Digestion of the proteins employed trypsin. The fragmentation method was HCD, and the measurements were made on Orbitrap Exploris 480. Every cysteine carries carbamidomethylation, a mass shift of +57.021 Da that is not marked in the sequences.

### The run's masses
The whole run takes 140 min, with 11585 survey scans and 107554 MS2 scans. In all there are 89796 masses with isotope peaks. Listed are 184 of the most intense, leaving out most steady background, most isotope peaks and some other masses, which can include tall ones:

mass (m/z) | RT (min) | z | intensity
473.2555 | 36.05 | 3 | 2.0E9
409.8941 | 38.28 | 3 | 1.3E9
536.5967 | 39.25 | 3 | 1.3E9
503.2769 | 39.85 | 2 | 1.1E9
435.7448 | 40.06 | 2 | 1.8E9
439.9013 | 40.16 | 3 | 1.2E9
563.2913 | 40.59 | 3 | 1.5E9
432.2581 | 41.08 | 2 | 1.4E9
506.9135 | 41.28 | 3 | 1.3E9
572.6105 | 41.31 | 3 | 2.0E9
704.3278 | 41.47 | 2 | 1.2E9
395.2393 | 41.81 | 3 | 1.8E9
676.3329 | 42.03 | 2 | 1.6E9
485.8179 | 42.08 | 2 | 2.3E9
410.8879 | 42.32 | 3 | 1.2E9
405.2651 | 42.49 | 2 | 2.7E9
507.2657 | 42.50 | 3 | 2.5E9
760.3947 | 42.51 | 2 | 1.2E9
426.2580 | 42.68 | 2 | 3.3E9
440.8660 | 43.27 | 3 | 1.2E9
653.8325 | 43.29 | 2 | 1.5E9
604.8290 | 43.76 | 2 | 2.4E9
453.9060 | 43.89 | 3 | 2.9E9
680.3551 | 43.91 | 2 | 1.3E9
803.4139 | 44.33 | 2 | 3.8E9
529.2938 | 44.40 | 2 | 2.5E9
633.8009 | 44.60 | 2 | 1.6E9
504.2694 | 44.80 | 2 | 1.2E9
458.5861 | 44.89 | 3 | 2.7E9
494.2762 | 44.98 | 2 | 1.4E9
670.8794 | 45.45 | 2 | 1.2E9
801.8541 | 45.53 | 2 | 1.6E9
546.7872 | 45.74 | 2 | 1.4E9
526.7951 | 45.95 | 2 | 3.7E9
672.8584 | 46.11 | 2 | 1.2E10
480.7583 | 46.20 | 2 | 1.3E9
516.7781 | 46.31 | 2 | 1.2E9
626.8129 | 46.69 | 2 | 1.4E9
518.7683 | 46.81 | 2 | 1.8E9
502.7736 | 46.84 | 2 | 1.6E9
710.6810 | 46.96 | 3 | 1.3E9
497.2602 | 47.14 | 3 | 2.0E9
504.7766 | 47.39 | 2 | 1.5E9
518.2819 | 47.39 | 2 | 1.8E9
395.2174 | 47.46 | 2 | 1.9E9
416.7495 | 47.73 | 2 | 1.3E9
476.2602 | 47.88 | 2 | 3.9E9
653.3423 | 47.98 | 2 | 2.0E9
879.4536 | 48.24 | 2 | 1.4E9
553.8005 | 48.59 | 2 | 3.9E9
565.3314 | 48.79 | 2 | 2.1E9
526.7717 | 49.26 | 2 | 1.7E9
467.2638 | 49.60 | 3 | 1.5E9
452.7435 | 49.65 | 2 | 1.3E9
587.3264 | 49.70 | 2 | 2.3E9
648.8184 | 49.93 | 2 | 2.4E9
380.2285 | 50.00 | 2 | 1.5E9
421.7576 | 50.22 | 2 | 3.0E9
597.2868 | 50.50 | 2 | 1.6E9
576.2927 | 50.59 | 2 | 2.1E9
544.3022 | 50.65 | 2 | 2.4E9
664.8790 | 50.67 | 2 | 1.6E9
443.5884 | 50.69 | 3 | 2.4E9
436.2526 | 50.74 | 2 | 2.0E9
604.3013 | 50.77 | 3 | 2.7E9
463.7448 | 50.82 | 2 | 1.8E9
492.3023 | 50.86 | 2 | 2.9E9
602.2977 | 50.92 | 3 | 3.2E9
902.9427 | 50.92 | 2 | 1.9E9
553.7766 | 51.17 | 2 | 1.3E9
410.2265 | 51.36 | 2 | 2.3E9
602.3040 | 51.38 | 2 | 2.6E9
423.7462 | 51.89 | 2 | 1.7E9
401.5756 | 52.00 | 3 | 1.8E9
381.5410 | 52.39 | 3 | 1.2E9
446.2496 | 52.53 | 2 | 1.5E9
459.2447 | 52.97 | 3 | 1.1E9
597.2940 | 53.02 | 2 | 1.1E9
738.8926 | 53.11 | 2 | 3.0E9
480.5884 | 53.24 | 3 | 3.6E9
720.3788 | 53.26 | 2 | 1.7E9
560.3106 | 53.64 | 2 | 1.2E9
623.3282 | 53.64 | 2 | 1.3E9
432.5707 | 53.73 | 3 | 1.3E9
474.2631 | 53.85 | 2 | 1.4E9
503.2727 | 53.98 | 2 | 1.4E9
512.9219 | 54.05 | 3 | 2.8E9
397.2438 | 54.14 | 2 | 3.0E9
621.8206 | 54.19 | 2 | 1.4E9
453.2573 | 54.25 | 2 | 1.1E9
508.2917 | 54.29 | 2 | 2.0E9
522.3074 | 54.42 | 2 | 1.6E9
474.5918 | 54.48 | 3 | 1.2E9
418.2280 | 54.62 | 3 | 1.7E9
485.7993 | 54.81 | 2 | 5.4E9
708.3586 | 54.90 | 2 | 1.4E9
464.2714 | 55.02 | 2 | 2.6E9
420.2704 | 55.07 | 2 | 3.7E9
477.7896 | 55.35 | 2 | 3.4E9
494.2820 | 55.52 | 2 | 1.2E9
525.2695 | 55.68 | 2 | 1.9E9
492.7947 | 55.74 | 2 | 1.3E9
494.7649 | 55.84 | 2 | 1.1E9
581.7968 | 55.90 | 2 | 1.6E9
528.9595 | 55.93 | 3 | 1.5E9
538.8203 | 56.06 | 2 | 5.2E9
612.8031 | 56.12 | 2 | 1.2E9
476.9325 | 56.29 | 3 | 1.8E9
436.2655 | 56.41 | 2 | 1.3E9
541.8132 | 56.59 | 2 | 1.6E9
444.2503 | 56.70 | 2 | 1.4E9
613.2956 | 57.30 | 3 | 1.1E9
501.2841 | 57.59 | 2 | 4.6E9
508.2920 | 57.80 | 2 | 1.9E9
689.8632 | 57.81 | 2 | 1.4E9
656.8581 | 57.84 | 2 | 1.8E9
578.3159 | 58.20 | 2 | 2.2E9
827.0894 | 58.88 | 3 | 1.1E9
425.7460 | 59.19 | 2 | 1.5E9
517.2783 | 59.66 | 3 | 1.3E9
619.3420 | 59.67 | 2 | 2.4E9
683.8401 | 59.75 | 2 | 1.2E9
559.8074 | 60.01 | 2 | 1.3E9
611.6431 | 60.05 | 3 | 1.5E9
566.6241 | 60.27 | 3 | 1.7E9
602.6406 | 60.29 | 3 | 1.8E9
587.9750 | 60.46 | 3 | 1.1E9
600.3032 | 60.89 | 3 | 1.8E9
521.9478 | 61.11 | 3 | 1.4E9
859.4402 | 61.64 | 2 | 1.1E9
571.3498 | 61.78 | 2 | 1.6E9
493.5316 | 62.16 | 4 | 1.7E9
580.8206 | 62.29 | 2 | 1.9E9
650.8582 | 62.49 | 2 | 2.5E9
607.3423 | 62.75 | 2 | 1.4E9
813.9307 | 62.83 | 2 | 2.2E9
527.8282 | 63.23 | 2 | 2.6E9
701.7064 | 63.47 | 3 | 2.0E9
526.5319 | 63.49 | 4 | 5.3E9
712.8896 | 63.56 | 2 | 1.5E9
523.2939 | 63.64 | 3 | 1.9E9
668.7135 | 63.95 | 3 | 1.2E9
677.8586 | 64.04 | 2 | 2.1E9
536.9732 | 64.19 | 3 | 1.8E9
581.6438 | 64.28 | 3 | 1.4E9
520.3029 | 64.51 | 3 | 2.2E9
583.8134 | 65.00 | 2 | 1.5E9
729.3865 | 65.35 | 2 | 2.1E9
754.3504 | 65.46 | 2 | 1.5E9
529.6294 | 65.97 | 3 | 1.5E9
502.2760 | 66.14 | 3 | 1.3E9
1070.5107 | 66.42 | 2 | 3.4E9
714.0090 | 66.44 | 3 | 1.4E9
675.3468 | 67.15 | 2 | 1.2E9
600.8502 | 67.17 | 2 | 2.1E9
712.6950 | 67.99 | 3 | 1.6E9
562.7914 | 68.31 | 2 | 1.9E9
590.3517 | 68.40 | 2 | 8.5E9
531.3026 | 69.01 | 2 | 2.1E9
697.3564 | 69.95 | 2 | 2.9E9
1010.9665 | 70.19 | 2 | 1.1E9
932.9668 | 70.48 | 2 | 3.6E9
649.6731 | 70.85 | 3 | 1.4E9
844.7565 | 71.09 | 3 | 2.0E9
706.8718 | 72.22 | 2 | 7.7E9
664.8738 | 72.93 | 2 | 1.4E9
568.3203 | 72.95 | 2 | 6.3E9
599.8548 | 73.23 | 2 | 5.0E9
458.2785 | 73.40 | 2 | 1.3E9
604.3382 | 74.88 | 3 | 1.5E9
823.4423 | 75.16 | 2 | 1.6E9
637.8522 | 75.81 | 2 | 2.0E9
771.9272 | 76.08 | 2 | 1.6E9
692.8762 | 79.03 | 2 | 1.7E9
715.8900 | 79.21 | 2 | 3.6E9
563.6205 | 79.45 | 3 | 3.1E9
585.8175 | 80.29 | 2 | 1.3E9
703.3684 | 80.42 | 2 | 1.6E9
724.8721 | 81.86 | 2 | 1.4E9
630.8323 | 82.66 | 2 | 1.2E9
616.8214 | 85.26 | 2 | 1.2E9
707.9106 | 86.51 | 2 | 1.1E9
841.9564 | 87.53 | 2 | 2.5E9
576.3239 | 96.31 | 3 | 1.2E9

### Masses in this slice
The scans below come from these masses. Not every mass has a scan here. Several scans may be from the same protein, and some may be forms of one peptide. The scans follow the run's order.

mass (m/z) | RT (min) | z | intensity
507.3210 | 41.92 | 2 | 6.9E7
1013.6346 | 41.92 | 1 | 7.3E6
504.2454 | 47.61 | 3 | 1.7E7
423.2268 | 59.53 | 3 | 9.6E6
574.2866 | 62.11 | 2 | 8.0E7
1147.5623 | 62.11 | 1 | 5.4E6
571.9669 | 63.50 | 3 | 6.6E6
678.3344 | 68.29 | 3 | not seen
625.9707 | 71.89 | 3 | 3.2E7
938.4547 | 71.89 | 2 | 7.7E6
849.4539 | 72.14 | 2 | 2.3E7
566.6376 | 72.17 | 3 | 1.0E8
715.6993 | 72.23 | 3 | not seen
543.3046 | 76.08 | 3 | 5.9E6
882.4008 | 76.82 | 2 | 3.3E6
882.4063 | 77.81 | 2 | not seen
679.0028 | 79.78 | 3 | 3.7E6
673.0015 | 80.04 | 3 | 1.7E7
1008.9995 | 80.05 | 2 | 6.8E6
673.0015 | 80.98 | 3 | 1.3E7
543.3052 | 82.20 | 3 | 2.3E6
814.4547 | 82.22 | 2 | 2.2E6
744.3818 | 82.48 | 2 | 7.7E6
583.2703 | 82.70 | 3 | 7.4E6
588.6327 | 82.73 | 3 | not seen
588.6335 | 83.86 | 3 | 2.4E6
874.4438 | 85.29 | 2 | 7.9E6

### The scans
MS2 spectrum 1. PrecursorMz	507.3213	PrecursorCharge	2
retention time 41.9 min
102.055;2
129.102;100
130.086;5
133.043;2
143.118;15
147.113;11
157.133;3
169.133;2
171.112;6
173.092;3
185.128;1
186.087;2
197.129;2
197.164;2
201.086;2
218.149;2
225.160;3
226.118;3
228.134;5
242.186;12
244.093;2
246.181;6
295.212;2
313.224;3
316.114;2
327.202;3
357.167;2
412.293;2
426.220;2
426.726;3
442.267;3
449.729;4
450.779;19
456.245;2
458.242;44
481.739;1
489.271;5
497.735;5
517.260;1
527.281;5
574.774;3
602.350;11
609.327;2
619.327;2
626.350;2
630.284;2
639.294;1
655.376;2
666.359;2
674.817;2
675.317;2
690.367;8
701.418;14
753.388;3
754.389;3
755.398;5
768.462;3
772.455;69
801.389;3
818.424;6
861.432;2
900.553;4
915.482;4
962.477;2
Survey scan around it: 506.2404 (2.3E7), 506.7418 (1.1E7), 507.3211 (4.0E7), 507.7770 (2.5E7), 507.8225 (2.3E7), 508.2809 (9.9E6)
Peptide matches:
1) LKAVINEVK, 99%
Matched peaks:
- imm E, 102.055
- y1-H2O, 129.102
- y1-NH3, 130.086
- y1, 147.113
- b2-NH3, 225.160
- b2, 242.186
- y2, 246.181
- b3-H2O, 295.212
- b3, 313.224
- int VIN, 327.202
- b4, 412.293
- y8-NH3^2, 442.267
- y8^2, 450.779
- int VINE, 456.245
- y4, 489.271
- y5, 602.350
- y6, 701.418
- b7, 768.462
- y7, 772.455
- y8, 900.553
Likely co-fragmented peptide: VPQATELEK [z=2] - b2 197.129, y5 619.327, y6 690.367, y7 818.424, y8 915.482

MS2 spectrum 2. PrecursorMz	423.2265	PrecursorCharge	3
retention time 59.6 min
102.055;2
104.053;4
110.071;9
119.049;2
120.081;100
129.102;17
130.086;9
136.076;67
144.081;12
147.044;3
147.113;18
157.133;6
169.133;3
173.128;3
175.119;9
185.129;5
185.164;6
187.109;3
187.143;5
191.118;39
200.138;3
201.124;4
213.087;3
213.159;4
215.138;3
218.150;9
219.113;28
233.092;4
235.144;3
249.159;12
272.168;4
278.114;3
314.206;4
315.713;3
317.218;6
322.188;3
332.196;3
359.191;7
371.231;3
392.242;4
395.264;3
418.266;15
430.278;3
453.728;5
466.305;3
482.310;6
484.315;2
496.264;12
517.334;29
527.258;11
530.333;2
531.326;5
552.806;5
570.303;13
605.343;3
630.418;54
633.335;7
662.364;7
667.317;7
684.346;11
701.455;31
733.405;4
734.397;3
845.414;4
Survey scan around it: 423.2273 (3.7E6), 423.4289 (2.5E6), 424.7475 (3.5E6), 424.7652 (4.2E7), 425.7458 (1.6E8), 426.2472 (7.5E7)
Peptide matches:
1) YITDRFLPDK, 90%
Matched peaks:
- imm F, 120.081
- y1-H2O, 129.102
- y1-NH3, 130.086
- imm Y, 136.076
- y1, 147.113
- a2, 249.159
- y3, 359.191
- y8^2, 496.264
- y9^2, 552.806

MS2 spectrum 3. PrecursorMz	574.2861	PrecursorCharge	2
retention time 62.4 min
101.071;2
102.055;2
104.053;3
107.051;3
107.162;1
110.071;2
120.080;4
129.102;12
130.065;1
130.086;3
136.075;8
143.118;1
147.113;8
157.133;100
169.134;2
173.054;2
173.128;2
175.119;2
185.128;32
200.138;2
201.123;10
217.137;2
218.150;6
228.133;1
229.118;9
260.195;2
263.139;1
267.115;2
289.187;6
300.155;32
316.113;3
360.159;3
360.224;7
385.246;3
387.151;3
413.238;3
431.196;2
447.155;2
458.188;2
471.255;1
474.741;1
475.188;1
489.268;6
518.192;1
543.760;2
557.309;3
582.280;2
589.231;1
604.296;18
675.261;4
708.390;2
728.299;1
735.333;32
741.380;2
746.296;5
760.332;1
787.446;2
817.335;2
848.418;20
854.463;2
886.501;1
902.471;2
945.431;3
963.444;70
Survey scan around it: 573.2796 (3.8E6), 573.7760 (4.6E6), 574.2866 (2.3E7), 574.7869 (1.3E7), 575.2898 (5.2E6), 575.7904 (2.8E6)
Peptide matches:
1) AIDLMDEAAAK, 99%
Matched peaks:
- imm E, 102.055
- imm M, 104.053
- y1-H2O, 129.102
- y1-NH3, 130.086
- y1, 147.113
- a2, 157.133
- b2, 185.128
- y2-H2O, 200.138
- y2-NH3, 201.123
- y2, 218.150
- int ID, 229.118
- y3, 289.187
- b3, 300.155
- int DEA, 316.113
- int DLM, 360.159
- y4, 360.224
- a4, 385.246
- int DEAA, 387.151
- b4, 413.238
- int MDEA, 447.155
- y5-H2O, 471.255
- int DLMD, 475.188
- y5, 489.268
- y6, 604.296
- y7, 735.333
- y8, 848.418
- y9-H2O, 945.431
- y9, 963.444

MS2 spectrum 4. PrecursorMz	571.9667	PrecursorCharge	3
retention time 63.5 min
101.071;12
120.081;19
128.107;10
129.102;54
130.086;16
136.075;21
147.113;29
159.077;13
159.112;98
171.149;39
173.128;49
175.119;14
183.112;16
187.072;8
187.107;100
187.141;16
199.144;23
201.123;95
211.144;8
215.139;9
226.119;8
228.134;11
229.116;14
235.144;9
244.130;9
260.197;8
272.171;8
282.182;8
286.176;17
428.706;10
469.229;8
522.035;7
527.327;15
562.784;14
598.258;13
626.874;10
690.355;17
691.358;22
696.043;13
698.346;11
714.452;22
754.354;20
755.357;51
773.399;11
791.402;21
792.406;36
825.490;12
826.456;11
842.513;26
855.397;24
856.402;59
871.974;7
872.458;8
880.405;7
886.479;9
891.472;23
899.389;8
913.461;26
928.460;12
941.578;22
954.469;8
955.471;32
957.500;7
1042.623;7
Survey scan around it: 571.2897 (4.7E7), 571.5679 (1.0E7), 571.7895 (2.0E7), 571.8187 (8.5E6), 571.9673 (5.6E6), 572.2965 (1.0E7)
Peptide matches:
1) GEGAM[Oxidation]DAANILKPALAR, 90%
Matched peaks:
- a2, 159.077
- y1, 175.119
- b2, 187.072
- y5, 527.327
- y12^2, 626.874
Likely co-fragmented peptide: VTVQNLQVLK [z=2] - y1 147.113, b2 201.123, y2 260.197, y6 714.452, y7 842.513, y8 941.578, y9 1042.623

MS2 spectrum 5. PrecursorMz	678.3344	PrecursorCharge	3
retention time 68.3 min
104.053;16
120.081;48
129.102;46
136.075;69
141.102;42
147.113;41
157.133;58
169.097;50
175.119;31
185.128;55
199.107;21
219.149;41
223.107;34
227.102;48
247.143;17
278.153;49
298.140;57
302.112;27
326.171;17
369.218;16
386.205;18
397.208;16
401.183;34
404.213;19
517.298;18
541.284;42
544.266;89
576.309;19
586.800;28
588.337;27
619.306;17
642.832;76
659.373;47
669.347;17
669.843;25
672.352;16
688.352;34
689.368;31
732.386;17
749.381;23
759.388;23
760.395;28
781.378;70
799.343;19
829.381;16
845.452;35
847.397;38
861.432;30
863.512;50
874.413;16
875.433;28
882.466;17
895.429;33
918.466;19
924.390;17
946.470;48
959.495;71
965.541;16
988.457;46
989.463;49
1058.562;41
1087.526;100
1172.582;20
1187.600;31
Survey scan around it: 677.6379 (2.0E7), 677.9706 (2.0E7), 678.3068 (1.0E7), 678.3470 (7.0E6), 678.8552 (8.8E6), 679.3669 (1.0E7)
Peptide matches:
1) LRM[Oxidation]EVDSVPEELDEISR, 90%
Matched peaks:
- imm M, 104.053
- y1, 175.119
- y9^2, 544.266
- y5, 619.306
- y6, 732.386
- b7-H2O, 829.381
- b7, 847.397
- y7, 861.432
- b8-CH4SO, 882.466
- a8, 918.466
- b8, 946.470
- y9, 1087.526
Likely co-fragmented peptide: APEVNWAAIEQK [z=2] - y1 147.113, b2 169.097, b3 298.140, b4 397.208, y3 404.213, y4 517.298, y5 588.337, y6 659.373, y7 845.452, y8 959.495, y9 1058.562, y10 1187.600

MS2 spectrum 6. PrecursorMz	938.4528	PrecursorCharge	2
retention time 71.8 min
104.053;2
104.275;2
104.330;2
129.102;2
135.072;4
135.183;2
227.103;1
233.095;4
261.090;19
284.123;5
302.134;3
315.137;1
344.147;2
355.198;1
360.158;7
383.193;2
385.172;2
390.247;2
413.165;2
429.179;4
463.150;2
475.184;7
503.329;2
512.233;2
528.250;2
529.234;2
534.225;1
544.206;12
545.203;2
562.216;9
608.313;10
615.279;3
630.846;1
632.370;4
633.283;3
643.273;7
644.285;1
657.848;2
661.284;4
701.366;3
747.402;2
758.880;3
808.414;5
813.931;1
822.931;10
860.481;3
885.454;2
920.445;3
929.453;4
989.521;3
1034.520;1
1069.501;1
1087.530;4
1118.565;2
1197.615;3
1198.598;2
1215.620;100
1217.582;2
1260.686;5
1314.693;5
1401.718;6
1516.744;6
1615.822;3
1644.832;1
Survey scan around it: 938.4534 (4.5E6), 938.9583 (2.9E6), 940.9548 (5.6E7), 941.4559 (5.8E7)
Peptide matches:
1) MEVDSVPEELDEISRK, 99%
Matched peaks:
- imm M, 104.053
- y1-H2O, 129.102
- int PE, 227.103
- a2, 233.095
- b2, 261.090
- int VDS-H2O, 284.123
- int VDS, 302.134
- int EVD, 344.147
- b3, 360.158
- y3, 390.247
- b4, 475.184
- y4, 503.329
- a5, 534.225
- b5-H2O, 544.206
- b5, 562.216
- y10^2, 608.313
- y5, 632.370
- b6-H2O, 643.273
- y11^2, 657.848
- b6, 661.284
- y12^2, 701.366
- y6, 747.402
- y13^2, 758.880
- y14^2, 808.414
- y7, 860.481
- prec-H2O^2, 929.453
- y8, 989.521
- y9, 1118.565
- y10-H2O, 1197.615
- y10-NH3, 1198.598
- y10, 1215.620
- y11, 1314.693
- y12, 1401.718
- y13, 1516.744
- y14, 1615.822

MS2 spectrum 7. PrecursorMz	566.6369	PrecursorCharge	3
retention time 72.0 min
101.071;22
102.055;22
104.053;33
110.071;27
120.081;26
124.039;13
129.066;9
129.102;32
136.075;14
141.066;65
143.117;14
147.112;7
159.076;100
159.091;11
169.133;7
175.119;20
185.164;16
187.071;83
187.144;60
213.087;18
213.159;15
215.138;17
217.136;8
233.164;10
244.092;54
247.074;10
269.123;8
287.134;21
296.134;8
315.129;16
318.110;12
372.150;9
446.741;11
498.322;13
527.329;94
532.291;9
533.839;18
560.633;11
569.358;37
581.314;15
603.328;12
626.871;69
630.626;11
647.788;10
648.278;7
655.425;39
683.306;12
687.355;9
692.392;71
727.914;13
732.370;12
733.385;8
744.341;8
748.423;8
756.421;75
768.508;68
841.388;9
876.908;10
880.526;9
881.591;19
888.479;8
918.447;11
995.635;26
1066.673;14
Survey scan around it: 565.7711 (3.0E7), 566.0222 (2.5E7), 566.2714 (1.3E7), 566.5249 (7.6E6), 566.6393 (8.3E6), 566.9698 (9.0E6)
Compared with scan 4, this peptide measures about 15.99 Da lighter. Recurring here: scan 4's b2, y1, y5 and y12^2.
Peptide matches:
1) GEGAMDAANILKPALAR, 99%
Matched peaks:
- int GA-CO, 101.071
- imm E, 102.055
- imm M, 104.053
- int GA, 129.066
- a2, 159.076
- y1, 175.119
- b2, 187.071
- b3, 244.092
- int MD, 247.074
- a4, 287.134
- b4, 315.129
- int AMD, 318.110
- int DAAN, 372.150
- y9^2, 498.322
- y5, 527.329
- y10^2, 533.839
- prec-H2O^3, 560.633
- y11^2, 569.358
- y12^2, 626.871
- y6, 655.425
- y13^2, 692.392
- y14^2, 727.914
- y15^2, 756.421
- y7, 768.508
- y8, 881.591
- y9, 995.635
- y10, 1066.673

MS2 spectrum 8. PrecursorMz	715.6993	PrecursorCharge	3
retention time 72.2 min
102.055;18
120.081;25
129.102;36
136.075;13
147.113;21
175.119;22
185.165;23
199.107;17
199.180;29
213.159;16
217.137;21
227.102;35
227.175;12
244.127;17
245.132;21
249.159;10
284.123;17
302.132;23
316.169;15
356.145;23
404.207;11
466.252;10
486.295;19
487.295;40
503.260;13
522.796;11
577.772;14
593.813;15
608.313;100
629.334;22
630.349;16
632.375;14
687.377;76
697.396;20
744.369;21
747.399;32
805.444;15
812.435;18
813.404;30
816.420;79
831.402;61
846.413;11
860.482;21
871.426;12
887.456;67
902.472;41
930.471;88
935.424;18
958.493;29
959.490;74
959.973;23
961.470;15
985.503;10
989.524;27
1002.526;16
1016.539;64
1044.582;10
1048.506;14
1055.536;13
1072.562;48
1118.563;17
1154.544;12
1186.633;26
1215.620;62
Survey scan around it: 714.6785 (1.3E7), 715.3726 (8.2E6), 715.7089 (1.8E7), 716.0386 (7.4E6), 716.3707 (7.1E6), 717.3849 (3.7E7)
Relative to scan 6, this peptide measures about 269.19 Da heavier. Recurring here: that scan's y5, y6, y7, y8, y9, y10 and y10^2. Shifted by that mass: scan 6's b4 to 744.369 (b6 here), b5 to 831.402 (b7 here), b6 to 930.471 (b8 here).
Peptide matches:
1) LRMEVDSVPEELDEISRK, 98%
Matched peaks:
- imm E, 102.055
- y1-H2O, 129.102
- y1, 147.113
- int VDS-H2O, 284.123
- int VDS, 302.132
- int PEE, 356.145
- y10^2, 608.313
- y5, 632.375
- b6, 744.369
- y6, 747.399
- b7, 831.402
- y7, 860.482
- a8, 902.472
- b8, 930.471
- y8, 989.524
- y9, 1118.563
- y10, 1215.620
Likely co-fragmented peptide: LLNERGEFLNAAEGNEVLR [z=3] - y1 175.119, b2 227.175, y6 687.377, y7 816.420, y8 887.456, y9 958.493, b8 959.490

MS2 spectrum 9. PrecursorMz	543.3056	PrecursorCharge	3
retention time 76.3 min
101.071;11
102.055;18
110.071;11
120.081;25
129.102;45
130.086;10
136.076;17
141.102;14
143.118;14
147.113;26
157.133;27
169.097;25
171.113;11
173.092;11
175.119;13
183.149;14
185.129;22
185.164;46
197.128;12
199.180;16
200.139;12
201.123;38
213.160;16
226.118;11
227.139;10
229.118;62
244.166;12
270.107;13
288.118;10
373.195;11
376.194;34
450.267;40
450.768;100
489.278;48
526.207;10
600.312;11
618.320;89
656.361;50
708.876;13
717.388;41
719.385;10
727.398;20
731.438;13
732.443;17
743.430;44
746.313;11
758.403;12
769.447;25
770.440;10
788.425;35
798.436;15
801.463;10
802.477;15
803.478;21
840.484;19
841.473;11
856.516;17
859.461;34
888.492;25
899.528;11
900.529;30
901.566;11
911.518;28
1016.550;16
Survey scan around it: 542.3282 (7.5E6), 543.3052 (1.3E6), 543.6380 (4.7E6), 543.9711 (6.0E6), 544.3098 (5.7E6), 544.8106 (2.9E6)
Peptide matches:
1) IKDDAIIAAVELSNR, 99%
Matched peaks:
- imm E, 102.055
- y1, 175.119
- y3, 376.194
- y4, 489.278
- y5-H2O, 600.312
- y5, 618.320
- b6, 656.361
- y6, 717.388
- b14^2, 727.398
- b7, 769.447
- y7, 788.425
- b8, 840.484
- y8, 859.461
- b9, 911.518

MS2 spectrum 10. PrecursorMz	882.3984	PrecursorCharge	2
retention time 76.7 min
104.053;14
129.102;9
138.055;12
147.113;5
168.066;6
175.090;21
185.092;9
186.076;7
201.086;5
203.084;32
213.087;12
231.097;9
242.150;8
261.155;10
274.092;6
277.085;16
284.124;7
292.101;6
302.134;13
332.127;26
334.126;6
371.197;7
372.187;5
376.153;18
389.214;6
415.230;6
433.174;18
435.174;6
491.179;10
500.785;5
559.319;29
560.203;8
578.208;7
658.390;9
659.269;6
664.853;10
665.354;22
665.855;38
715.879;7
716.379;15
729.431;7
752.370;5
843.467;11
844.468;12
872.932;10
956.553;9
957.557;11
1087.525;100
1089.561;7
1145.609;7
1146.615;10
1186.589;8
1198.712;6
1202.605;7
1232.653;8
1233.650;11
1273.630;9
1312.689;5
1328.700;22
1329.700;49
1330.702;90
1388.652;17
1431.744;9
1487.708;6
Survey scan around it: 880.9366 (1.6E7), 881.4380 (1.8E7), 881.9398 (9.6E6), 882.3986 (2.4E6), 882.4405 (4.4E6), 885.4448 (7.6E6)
Peptide matches:
1) M[Oxidation]EVDSVPEELDEISR, 90%
Matched peaks:
- imm M, 104.053
- b2-CH4SO, 213.087
- b2, 277.085
- int VDS-H2O, 284.124
- int VDS, 302.134
- b3, 376.153
- b4, 491.179
- b5-H2O, 560.203
- b5, 578.208
- b6-H2O, 659.269
- y9, 1087.525
- y10, 1186.589
- y11, 1273.630
- y12, 1388.652
- y13, 1487.708
Likely co-fragmented peptide: MAETPSGMLNAVGLQNK [z=2] - y1 147.113, b2 203.084, y2 261.155, b3 332.127, y3 389.214, b4 433.174, y5 559.319, y6 658.390, y8 843.467, y9 956.553, y13 1328.700

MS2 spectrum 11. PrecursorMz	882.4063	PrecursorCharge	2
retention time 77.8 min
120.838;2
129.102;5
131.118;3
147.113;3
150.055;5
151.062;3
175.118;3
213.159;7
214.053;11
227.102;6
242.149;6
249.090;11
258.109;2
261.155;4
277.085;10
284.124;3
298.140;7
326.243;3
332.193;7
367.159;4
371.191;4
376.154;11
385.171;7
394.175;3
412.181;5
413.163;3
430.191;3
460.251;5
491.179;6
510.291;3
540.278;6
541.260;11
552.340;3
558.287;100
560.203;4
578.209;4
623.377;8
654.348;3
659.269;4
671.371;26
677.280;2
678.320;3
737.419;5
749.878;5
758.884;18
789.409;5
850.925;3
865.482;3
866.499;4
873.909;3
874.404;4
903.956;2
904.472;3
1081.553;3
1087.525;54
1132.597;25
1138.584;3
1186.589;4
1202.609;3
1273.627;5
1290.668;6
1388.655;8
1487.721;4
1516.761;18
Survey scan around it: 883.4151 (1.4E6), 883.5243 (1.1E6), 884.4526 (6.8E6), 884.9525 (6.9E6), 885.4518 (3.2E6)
The same precursor as scan 10. The peaks in common include that scan's b3, b4, b5, y9, y10, y11, y12 and y13.
Peptide matches:
1) M[Oxidation]EVDSVPEELDEISR, 90%
Matched peaks:
- y1, 175.118
- a2, 249.090
- b2, 277.085
- b3, 376.154
- b4, 491.179
- b5-H2O, 560.203
- b5, 578.209
- b6-H2O, 659.269
- b6, 677.280
- y9, 1087.525
- y10, 1186.589
- y11, 1273.627
- y12, 1388.655
- y13, 1487.721

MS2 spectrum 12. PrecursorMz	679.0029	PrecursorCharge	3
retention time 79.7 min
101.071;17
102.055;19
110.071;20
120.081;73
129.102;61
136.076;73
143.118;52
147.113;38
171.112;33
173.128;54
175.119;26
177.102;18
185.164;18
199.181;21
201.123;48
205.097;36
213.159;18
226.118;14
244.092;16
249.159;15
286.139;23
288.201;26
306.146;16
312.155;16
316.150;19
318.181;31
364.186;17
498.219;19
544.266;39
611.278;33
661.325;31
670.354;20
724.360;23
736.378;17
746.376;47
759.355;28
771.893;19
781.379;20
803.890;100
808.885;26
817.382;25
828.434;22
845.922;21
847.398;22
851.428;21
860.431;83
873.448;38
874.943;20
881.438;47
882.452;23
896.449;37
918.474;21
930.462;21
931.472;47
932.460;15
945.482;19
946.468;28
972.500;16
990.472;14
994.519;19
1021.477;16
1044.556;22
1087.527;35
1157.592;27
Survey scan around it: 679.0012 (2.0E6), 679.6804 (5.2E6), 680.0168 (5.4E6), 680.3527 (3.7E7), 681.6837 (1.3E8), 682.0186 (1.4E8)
Peptide matches:
1) LRM[Oxidation]EVDSVPEELDEISR picked at isotope +2, 50%
2) anything else, 50%
Matched peaks:
- imm E, 102.055
- y1, 175.119
- y9^2, 544.266
- y14^2, 808.885
- b7, 847.398
- a8, 918.474
- b8, 946.468
- y8, 990.472
- y9, 1087.527

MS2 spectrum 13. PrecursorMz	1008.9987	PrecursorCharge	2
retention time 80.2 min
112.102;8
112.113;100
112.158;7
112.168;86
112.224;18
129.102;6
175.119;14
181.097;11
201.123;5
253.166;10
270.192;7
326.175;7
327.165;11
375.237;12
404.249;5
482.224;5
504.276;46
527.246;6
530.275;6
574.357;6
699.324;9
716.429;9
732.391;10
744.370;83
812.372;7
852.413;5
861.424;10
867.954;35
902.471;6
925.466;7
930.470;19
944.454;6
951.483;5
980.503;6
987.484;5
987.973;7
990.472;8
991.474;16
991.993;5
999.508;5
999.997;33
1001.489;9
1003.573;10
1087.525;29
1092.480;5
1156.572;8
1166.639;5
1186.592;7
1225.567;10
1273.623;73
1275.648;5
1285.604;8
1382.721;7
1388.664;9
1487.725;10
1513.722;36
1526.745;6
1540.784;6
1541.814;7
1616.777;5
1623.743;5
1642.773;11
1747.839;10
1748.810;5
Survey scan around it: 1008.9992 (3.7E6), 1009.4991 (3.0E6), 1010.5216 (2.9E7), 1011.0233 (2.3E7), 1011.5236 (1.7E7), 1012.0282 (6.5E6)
Compared with scan 5, this peptide measures about 16.00 Da lighter. Shared peaks include scan 5's y1, y6, y7 and y9. Shifted by that mass: that scan's b8 to 930.470.
Peptide matches:
1) LRMEVDSVPEELDEISR, 99%
Matched peaks:
- y1, 175.119
- int IS, 201.123
- b2-NH3, 253.166
- b2, 270.192
- y3, 375.237
- y4, 504.276
- b4, 530.275
- y6, 732.391
- b6, 744.370
- y7, 861.424
- a8, 902.471
- b8, 930.470
- y8, 990.472
- prec-H2O^2, 999.997
- y9, 1087.525
- b10, 1156.572
- y10, 1186.592
- y11, 1273.623
- b11, 1285.604
- y12, 1388.664
- y13, 1487.725
- b13, 1513.722
- y14, 1616.777
- b14, 1642.773

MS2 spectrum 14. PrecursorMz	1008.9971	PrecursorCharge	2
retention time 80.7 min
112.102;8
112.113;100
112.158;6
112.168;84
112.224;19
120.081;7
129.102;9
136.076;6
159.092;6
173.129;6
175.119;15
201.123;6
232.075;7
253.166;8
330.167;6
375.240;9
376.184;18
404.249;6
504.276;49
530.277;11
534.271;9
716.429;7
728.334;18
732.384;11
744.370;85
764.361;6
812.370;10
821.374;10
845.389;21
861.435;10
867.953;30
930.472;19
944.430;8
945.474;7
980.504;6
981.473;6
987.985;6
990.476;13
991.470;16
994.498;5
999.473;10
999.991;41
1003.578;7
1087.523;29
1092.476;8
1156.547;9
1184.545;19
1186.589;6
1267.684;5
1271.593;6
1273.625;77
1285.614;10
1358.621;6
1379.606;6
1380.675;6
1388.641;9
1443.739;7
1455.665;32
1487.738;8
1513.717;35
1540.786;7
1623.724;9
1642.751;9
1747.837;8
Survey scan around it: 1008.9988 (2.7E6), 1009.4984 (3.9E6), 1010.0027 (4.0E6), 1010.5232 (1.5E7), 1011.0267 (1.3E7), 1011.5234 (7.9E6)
Same precursor as scan 13 and at about the same time. Shared peaks include that scan's y6, y7, y8, y9, y10, y11, y12 and y13.
Peptide matches:
1) LRMEVDSVPEELDEISR, 99%
Matched peaks:
- int IS-CO, 173.129
- y1, 175.119
- int IS, 201.123
- b2-NH3, 253.166
- int EIS, 330.167
- y3, 375.240
- y4, 504.276
- b4, 530.277
- y6, 732.384
- b6, 744.370
- y7, 861.435
- b8, 930.472
- y8, 990.476
- prec-H2O^2, 999.991
- y9, 1087.523
- b10, 1156.547
- y10, 1186.589
- y11, 1273.625
- b11, 1285.614
- b12-H2O, 1380.675
- y12, 1388.641
- y13, 1487.738
- b13, 1513.717
- b14, 1642.751
- y15, 1747.837

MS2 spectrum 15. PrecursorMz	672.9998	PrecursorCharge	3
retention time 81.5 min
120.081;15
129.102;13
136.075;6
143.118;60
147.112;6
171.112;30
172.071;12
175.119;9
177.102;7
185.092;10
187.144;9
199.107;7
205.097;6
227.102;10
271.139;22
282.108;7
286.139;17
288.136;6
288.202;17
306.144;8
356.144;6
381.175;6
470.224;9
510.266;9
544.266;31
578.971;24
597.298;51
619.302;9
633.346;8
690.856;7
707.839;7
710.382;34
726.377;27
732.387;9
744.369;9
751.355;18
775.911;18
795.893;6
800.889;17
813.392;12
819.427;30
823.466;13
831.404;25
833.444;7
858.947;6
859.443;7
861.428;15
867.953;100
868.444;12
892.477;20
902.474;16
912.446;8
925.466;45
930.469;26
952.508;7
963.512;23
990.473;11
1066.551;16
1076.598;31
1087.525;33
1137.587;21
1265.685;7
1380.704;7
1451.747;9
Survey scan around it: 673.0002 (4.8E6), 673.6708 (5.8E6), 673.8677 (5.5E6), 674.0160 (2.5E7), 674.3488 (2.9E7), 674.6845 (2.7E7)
Same neutral mass as scan 14, at another charge. Recurring here: scan 14's b6, b8, y1, y6, y7, y8 and y9.
Peptide matches:
1) LRMEVDSVPEELDEISR, 99%
Matched peaks:
- y1, 175.119
- y9^2, 544.266
- y5, 619.302
- y6, 732.387
- b6, 744.369
- b7-H2O, 813.392
- b7, 831.404
- y7, 861.428
- a8, 902.474
- b8, 930.469
- y8, 990.473
- y9, 1087.525

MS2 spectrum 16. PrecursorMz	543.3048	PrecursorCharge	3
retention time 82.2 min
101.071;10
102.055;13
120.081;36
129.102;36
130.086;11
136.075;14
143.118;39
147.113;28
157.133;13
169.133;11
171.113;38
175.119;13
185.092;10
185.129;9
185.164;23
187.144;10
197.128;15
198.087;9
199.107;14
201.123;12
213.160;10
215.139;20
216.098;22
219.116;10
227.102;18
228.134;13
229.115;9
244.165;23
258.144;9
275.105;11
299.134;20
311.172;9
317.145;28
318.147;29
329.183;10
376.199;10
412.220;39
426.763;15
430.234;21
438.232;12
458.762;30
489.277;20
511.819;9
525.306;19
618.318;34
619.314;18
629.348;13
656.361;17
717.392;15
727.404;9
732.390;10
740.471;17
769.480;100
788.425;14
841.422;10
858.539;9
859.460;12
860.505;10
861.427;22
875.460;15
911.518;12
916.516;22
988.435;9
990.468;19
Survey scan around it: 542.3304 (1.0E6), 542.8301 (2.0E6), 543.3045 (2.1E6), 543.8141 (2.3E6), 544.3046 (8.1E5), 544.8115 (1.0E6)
The same precursor as scan 9, but 6 min later. Shared peaks include that scan's b14^2, y1, y3, y4, y5, y6, y7 and y8.
Peptide matches:
1) IKDDAIIAAVELSNR, 90%
Matched peaks:
- imm E, 102.055
- y1, 175.119
- y3, 376.199
- y8^2, 430.234
- y4, 489.277
- y5, 618.318
- b6, 656.361
- y6, 717.392
- b14^2, 727.404
- y7, 788.425
- y8, 859.460
- b9, 911.518

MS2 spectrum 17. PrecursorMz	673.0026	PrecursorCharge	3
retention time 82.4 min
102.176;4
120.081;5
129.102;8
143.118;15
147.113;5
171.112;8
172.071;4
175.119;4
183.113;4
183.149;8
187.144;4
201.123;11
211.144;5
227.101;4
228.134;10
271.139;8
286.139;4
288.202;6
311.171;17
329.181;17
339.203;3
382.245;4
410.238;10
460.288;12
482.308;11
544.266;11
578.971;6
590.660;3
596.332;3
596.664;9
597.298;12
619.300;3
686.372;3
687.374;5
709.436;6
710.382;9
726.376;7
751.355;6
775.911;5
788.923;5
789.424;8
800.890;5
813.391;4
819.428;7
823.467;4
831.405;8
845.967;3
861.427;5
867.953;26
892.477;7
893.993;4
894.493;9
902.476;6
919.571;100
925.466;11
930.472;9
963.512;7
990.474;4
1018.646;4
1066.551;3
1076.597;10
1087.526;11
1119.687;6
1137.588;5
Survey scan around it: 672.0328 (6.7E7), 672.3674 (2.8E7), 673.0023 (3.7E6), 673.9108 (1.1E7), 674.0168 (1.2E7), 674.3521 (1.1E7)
Same neutral mass as scan 13, in a different charge state, but 2 min later. Recurring here: scan 13's b8, y1, y7, y8 and y9.
Peptide matches:
1) LRMEVDSVPEELDEISR, 90%
Matched peaks:
- y1, 175.119
- b3^2, 201.123
- y9^2, 544.266
- y5, 619.300
- b7-H2O, 813.391
- b7, 831.405
- y7, 861.427
- a8, 902.476
- b8, 930.472
- y8, 990.474
- y9, 1087.526
Likely co-fragmented peptide: LNTVPIQVPPLR [z=2] - b2 228.134, y2 288.202, b3 329.181, y4 482.308, y6 709.436, y8 919.571, y9 1018.646, y10 1119.687

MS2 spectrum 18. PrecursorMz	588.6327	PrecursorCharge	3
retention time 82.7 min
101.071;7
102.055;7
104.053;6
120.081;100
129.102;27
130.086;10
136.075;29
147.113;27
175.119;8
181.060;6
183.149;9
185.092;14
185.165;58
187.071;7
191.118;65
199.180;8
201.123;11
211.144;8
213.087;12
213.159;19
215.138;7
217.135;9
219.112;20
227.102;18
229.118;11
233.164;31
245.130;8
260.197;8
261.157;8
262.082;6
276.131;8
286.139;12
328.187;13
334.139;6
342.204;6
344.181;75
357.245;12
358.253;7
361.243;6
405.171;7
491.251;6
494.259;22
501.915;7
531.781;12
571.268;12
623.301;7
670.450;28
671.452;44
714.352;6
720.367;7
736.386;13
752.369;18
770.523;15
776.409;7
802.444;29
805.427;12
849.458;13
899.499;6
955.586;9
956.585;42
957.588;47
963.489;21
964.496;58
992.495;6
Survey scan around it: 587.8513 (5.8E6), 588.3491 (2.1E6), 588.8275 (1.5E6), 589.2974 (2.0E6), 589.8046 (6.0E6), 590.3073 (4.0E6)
Peptide matches:
1) FLPDKAIDLM[Oxidation]DEAAAK, 60%
2) anything else, 40%
Matched peaks:
- imm E, 102.055
- imm M, 104.053
- imm F, 120.081
- y1-H2O, 129.102
- y1-NH3, 130.086
- y1, 147.113
- y2-NH3, 201.123
- a2, 233.164
- b2, 261.157
- y14^3, 501.915
- y14-CH4SO^2, 720.367
- y14^2, 752.369

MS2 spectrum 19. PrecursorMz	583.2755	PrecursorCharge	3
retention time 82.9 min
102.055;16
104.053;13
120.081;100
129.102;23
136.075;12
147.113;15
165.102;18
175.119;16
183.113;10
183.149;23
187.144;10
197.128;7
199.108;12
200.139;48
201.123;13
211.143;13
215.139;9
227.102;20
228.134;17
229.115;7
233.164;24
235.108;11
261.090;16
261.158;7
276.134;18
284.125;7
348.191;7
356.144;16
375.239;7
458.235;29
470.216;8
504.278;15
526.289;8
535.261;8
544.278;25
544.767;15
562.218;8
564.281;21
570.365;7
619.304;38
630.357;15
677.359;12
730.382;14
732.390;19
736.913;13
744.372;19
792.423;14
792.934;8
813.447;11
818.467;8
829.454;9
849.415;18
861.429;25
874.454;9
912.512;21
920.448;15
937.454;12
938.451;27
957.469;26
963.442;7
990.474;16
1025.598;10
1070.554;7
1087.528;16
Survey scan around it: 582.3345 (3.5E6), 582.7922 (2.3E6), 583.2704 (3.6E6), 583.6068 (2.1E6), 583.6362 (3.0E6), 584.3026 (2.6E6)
Relative to scan 11, this peptide measures about 15.99 Da lighter. Shared peaks include that scan's y1 and y9. Shifted by that mass: that scan's b2 to 261.090, b5 to 562.218.
Peptide matches:
1) MEVDSVPEELDEISR, 99%
Matched peaks:
- imm E, 102.055
- imm M, 104.053
- y1, 175.119
- b2, 261.090
- int PEE, 356.144
- y3, 375.239
- y4, 504.278
- y9-H2O^2, 535.261
- b5, 562.218
- y5, 619.304
- y6, 732.390
- y13^2, 744.372
- y7, 861.429
- y8, 990.474
- y9, 1087.528

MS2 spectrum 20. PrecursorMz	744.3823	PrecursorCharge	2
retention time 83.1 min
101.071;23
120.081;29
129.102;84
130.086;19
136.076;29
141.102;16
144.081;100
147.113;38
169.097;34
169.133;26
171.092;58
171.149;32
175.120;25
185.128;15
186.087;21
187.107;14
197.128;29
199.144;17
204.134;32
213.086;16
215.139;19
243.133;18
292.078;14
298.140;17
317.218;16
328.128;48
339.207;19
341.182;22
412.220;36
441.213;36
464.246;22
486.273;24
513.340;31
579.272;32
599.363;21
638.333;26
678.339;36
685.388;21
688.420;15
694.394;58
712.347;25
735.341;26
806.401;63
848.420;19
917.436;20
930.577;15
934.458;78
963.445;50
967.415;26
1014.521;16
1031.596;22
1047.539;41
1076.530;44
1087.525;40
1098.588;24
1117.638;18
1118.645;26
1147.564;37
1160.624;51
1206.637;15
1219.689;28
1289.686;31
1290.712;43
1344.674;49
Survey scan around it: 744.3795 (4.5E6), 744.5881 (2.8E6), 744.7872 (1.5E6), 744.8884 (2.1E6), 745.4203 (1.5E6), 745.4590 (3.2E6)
Against scan 3, this peptide measures about 340.19 Da heavier. The peaks in common include that scan's y1, y7, y8 and y9.
Peptide matches:
1) PDKAIDLMDEAAAK, 90%
Matched peaks:
- y1-H2O, 129.102
- y1-NH3, 130.086
- y1, 147.113
- b2, 213.086
- b3, 341.182
- b4, 412.220
- y12^2, 638.333
- y7, 735.341
- y8, 848.420
- y9, 963.445
- y10, 1076.530
- y11, 1147.564

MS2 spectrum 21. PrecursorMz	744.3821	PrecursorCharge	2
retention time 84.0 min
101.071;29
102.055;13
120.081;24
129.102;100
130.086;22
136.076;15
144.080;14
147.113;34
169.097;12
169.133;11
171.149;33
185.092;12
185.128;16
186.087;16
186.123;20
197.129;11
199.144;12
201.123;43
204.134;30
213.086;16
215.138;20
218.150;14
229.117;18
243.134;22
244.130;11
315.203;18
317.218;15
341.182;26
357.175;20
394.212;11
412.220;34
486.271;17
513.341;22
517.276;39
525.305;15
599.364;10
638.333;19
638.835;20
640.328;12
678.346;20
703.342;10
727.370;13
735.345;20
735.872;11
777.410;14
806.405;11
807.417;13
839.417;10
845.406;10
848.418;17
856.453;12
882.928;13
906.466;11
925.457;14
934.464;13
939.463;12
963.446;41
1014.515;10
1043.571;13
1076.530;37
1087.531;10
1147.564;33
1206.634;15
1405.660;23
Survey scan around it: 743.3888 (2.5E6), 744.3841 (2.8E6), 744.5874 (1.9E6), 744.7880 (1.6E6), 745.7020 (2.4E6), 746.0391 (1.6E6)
Same precursor as scan 20. Recurring here: that scan's b3, b4, y1, y8, y9, y10, y11 and y12^2.
Peptide matches:
1) PDKAIDLMDEAAAK, 90%
Matched peaks:
- imm E, 102.055
- y1-H2O, 129.102
- y1-NH3, 130.086
- y1, 147.113
- a2, 185.092
- y2-NH3, 201.123
- b2, 213.086
- y2, 218.150
- b3, 341.182
- b4-H2O, 394.212
- b4, 412.220
- b5, 525.305
- y12^2, 638.333
- y12^2 iso1, 638.835
- b6, 640.328
- y8, 848.418
- y9, 963.446
- y10, 1076.530
- y11, 1147.564

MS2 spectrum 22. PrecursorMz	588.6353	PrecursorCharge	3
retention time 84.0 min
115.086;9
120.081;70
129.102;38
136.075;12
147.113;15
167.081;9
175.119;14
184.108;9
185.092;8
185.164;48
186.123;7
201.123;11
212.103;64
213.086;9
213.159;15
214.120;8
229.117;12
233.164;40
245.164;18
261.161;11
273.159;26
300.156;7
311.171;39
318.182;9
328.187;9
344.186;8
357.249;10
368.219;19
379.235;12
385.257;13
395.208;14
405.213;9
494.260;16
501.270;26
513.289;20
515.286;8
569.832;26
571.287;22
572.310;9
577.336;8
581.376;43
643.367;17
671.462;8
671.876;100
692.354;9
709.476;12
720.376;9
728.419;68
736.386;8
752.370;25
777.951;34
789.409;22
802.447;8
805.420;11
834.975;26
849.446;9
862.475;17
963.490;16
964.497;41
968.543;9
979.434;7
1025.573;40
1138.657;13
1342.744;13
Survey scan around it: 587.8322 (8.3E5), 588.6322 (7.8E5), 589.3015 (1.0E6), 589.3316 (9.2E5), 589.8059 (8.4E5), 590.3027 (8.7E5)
Peptide matches:
1) FLPDKAIDLM[Oxidation]DEAAAK, 60%
2) anything else, 40%
Matched peaks:
- imm F, 120.081
- y1-H2O, 129.102
- y1, 147.113
- y2-NH3, 201.123
- a2, 233.164
- b2, 261.161
- y14-CH4SO^2, 720.376
- y14^2, 752.370
- y9, 979.434
Likely co-fragmented peptide: VIDLLEPYSK [z=2] - b2 213.159, b3 328.187, y4 494.260, y6 736.386, y8 964.497

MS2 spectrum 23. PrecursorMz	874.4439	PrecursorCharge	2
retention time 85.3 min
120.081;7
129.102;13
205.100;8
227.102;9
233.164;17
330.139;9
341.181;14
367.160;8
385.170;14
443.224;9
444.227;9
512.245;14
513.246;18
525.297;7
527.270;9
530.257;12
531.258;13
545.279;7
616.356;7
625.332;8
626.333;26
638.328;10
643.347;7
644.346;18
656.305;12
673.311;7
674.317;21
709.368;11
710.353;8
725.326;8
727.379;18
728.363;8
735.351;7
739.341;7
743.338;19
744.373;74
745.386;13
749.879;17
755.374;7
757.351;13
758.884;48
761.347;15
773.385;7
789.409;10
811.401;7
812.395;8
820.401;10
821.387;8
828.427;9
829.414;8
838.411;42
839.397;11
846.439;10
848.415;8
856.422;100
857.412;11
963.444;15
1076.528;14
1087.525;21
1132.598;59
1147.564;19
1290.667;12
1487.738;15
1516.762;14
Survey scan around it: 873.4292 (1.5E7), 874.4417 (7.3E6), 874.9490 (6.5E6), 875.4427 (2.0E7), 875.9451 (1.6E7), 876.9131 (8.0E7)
Against scan 20, the neutral mass is about 260.12 Da heavier. Shared peaks include that scan's y8, y9, y10, y11 and y12^2.
Peptide matches:
1) FLPDKAIDLMDEAAAK, 90%
Matched peaks:
- imm F, 120.081
- y1-H2O, 129.102
- a2, 233.164
- int PDK, 341.181
- y10-NH3^2, 530.257
- y12^2, 638.328
- y14^2, 744.373
- y8, 848.415
- y9, 963.444
- y10, 1076.528
- y11, 1147.564
- y14, 1487.738
Likely co-fragmented peptide: TMPEGTPFVTLDGVER [z=2] - y7 789.409, y10 1132.598, y12 1290.667, y14 1516.762

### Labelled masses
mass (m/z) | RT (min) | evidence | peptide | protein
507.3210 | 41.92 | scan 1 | LKAVINEVK | clpB
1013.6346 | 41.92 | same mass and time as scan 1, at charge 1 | LKAVINEVK | clpB
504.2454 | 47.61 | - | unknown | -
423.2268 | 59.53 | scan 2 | YITDRFLPDK | clpB
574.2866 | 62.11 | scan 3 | AIDLMDEAAAK | clpB
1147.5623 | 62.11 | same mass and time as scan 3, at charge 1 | AIDLMDEAAAK | clpB
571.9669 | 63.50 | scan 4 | GEGAM[Oxidation]DAANILKPALAR | clpB
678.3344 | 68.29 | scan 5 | LRM[Oxidation]EVDSVPEELDEISR | clpB
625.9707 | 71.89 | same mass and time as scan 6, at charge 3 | MEVDSVPEELDEISRK | clpB
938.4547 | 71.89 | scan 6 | MEVDSVPEELDEISRK | clpB
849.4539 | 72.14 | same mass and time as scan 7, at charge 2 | GEGAMDAANILKPALAR | clpB
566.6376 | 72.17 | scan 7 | GEGAMDAANILKPALAR | clpB
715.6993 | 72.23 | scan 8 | LRMEVDSVPEELDEISRK | clpB
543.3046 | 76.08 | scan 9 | IKDDAIIAAVELSNR | clpB
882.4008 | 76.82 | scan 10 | M[Oxidation]EVDSVPEELDEISR | clpB
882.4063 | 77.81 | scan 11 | M[Oxidation]EVDSVPEELDEISR | clpB
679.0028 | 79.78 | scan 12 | LRM[Oxidation]EVDSVPEELDEISR picked at isotope +2 (only a guess) | clpB, if the peptide is right
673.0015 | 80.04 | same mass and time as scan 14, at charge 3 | LRMEVDSVPEELDEISR | clpB
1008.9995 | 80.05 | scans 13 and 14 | LRMEVDSVPEELDEISR | clpB
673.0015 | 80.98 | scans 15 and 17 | LRMEVDSVPEELDEISR | clpB
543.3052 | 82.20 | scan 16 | IKDDAIIAAVELSNR | clpB
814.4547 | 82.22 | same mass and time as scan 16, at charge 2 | IKDDAIIAAVELSNR | clpB
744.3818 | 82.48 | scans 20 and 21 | PDKAIDLMDEAAAK | clpB
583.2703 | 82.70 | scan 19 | MEVDSVPEELDEISR | clpB
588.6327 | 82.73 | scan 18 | FLPDKAIDLM[Oxidation]DEAAAK (uncertain) | clpB, if the peptide is right
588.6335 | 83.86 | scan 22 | FLPDKAIDLM[Oxidation]DEAAAK (uncertain) | clpB, if the peptide is right
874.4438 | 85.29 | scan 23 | FLPDKAIDLMDEAAAK | clpB

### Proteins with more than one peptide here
- Scans 1, 2, 3, 4, 5, 6, 7, 8, 9, 10, 11, 13, 14, 15, 16, 17, 19, 20, 21 and 23: 11 peptides of Chaperone protein ClpB (clpB, A0A3E4KXN7, Bacteroides intestinalis). These scans cover residues 257-265, 287-303 and 363-416 of its 862 residues. Scans 12, 18 and 22 may belong here too.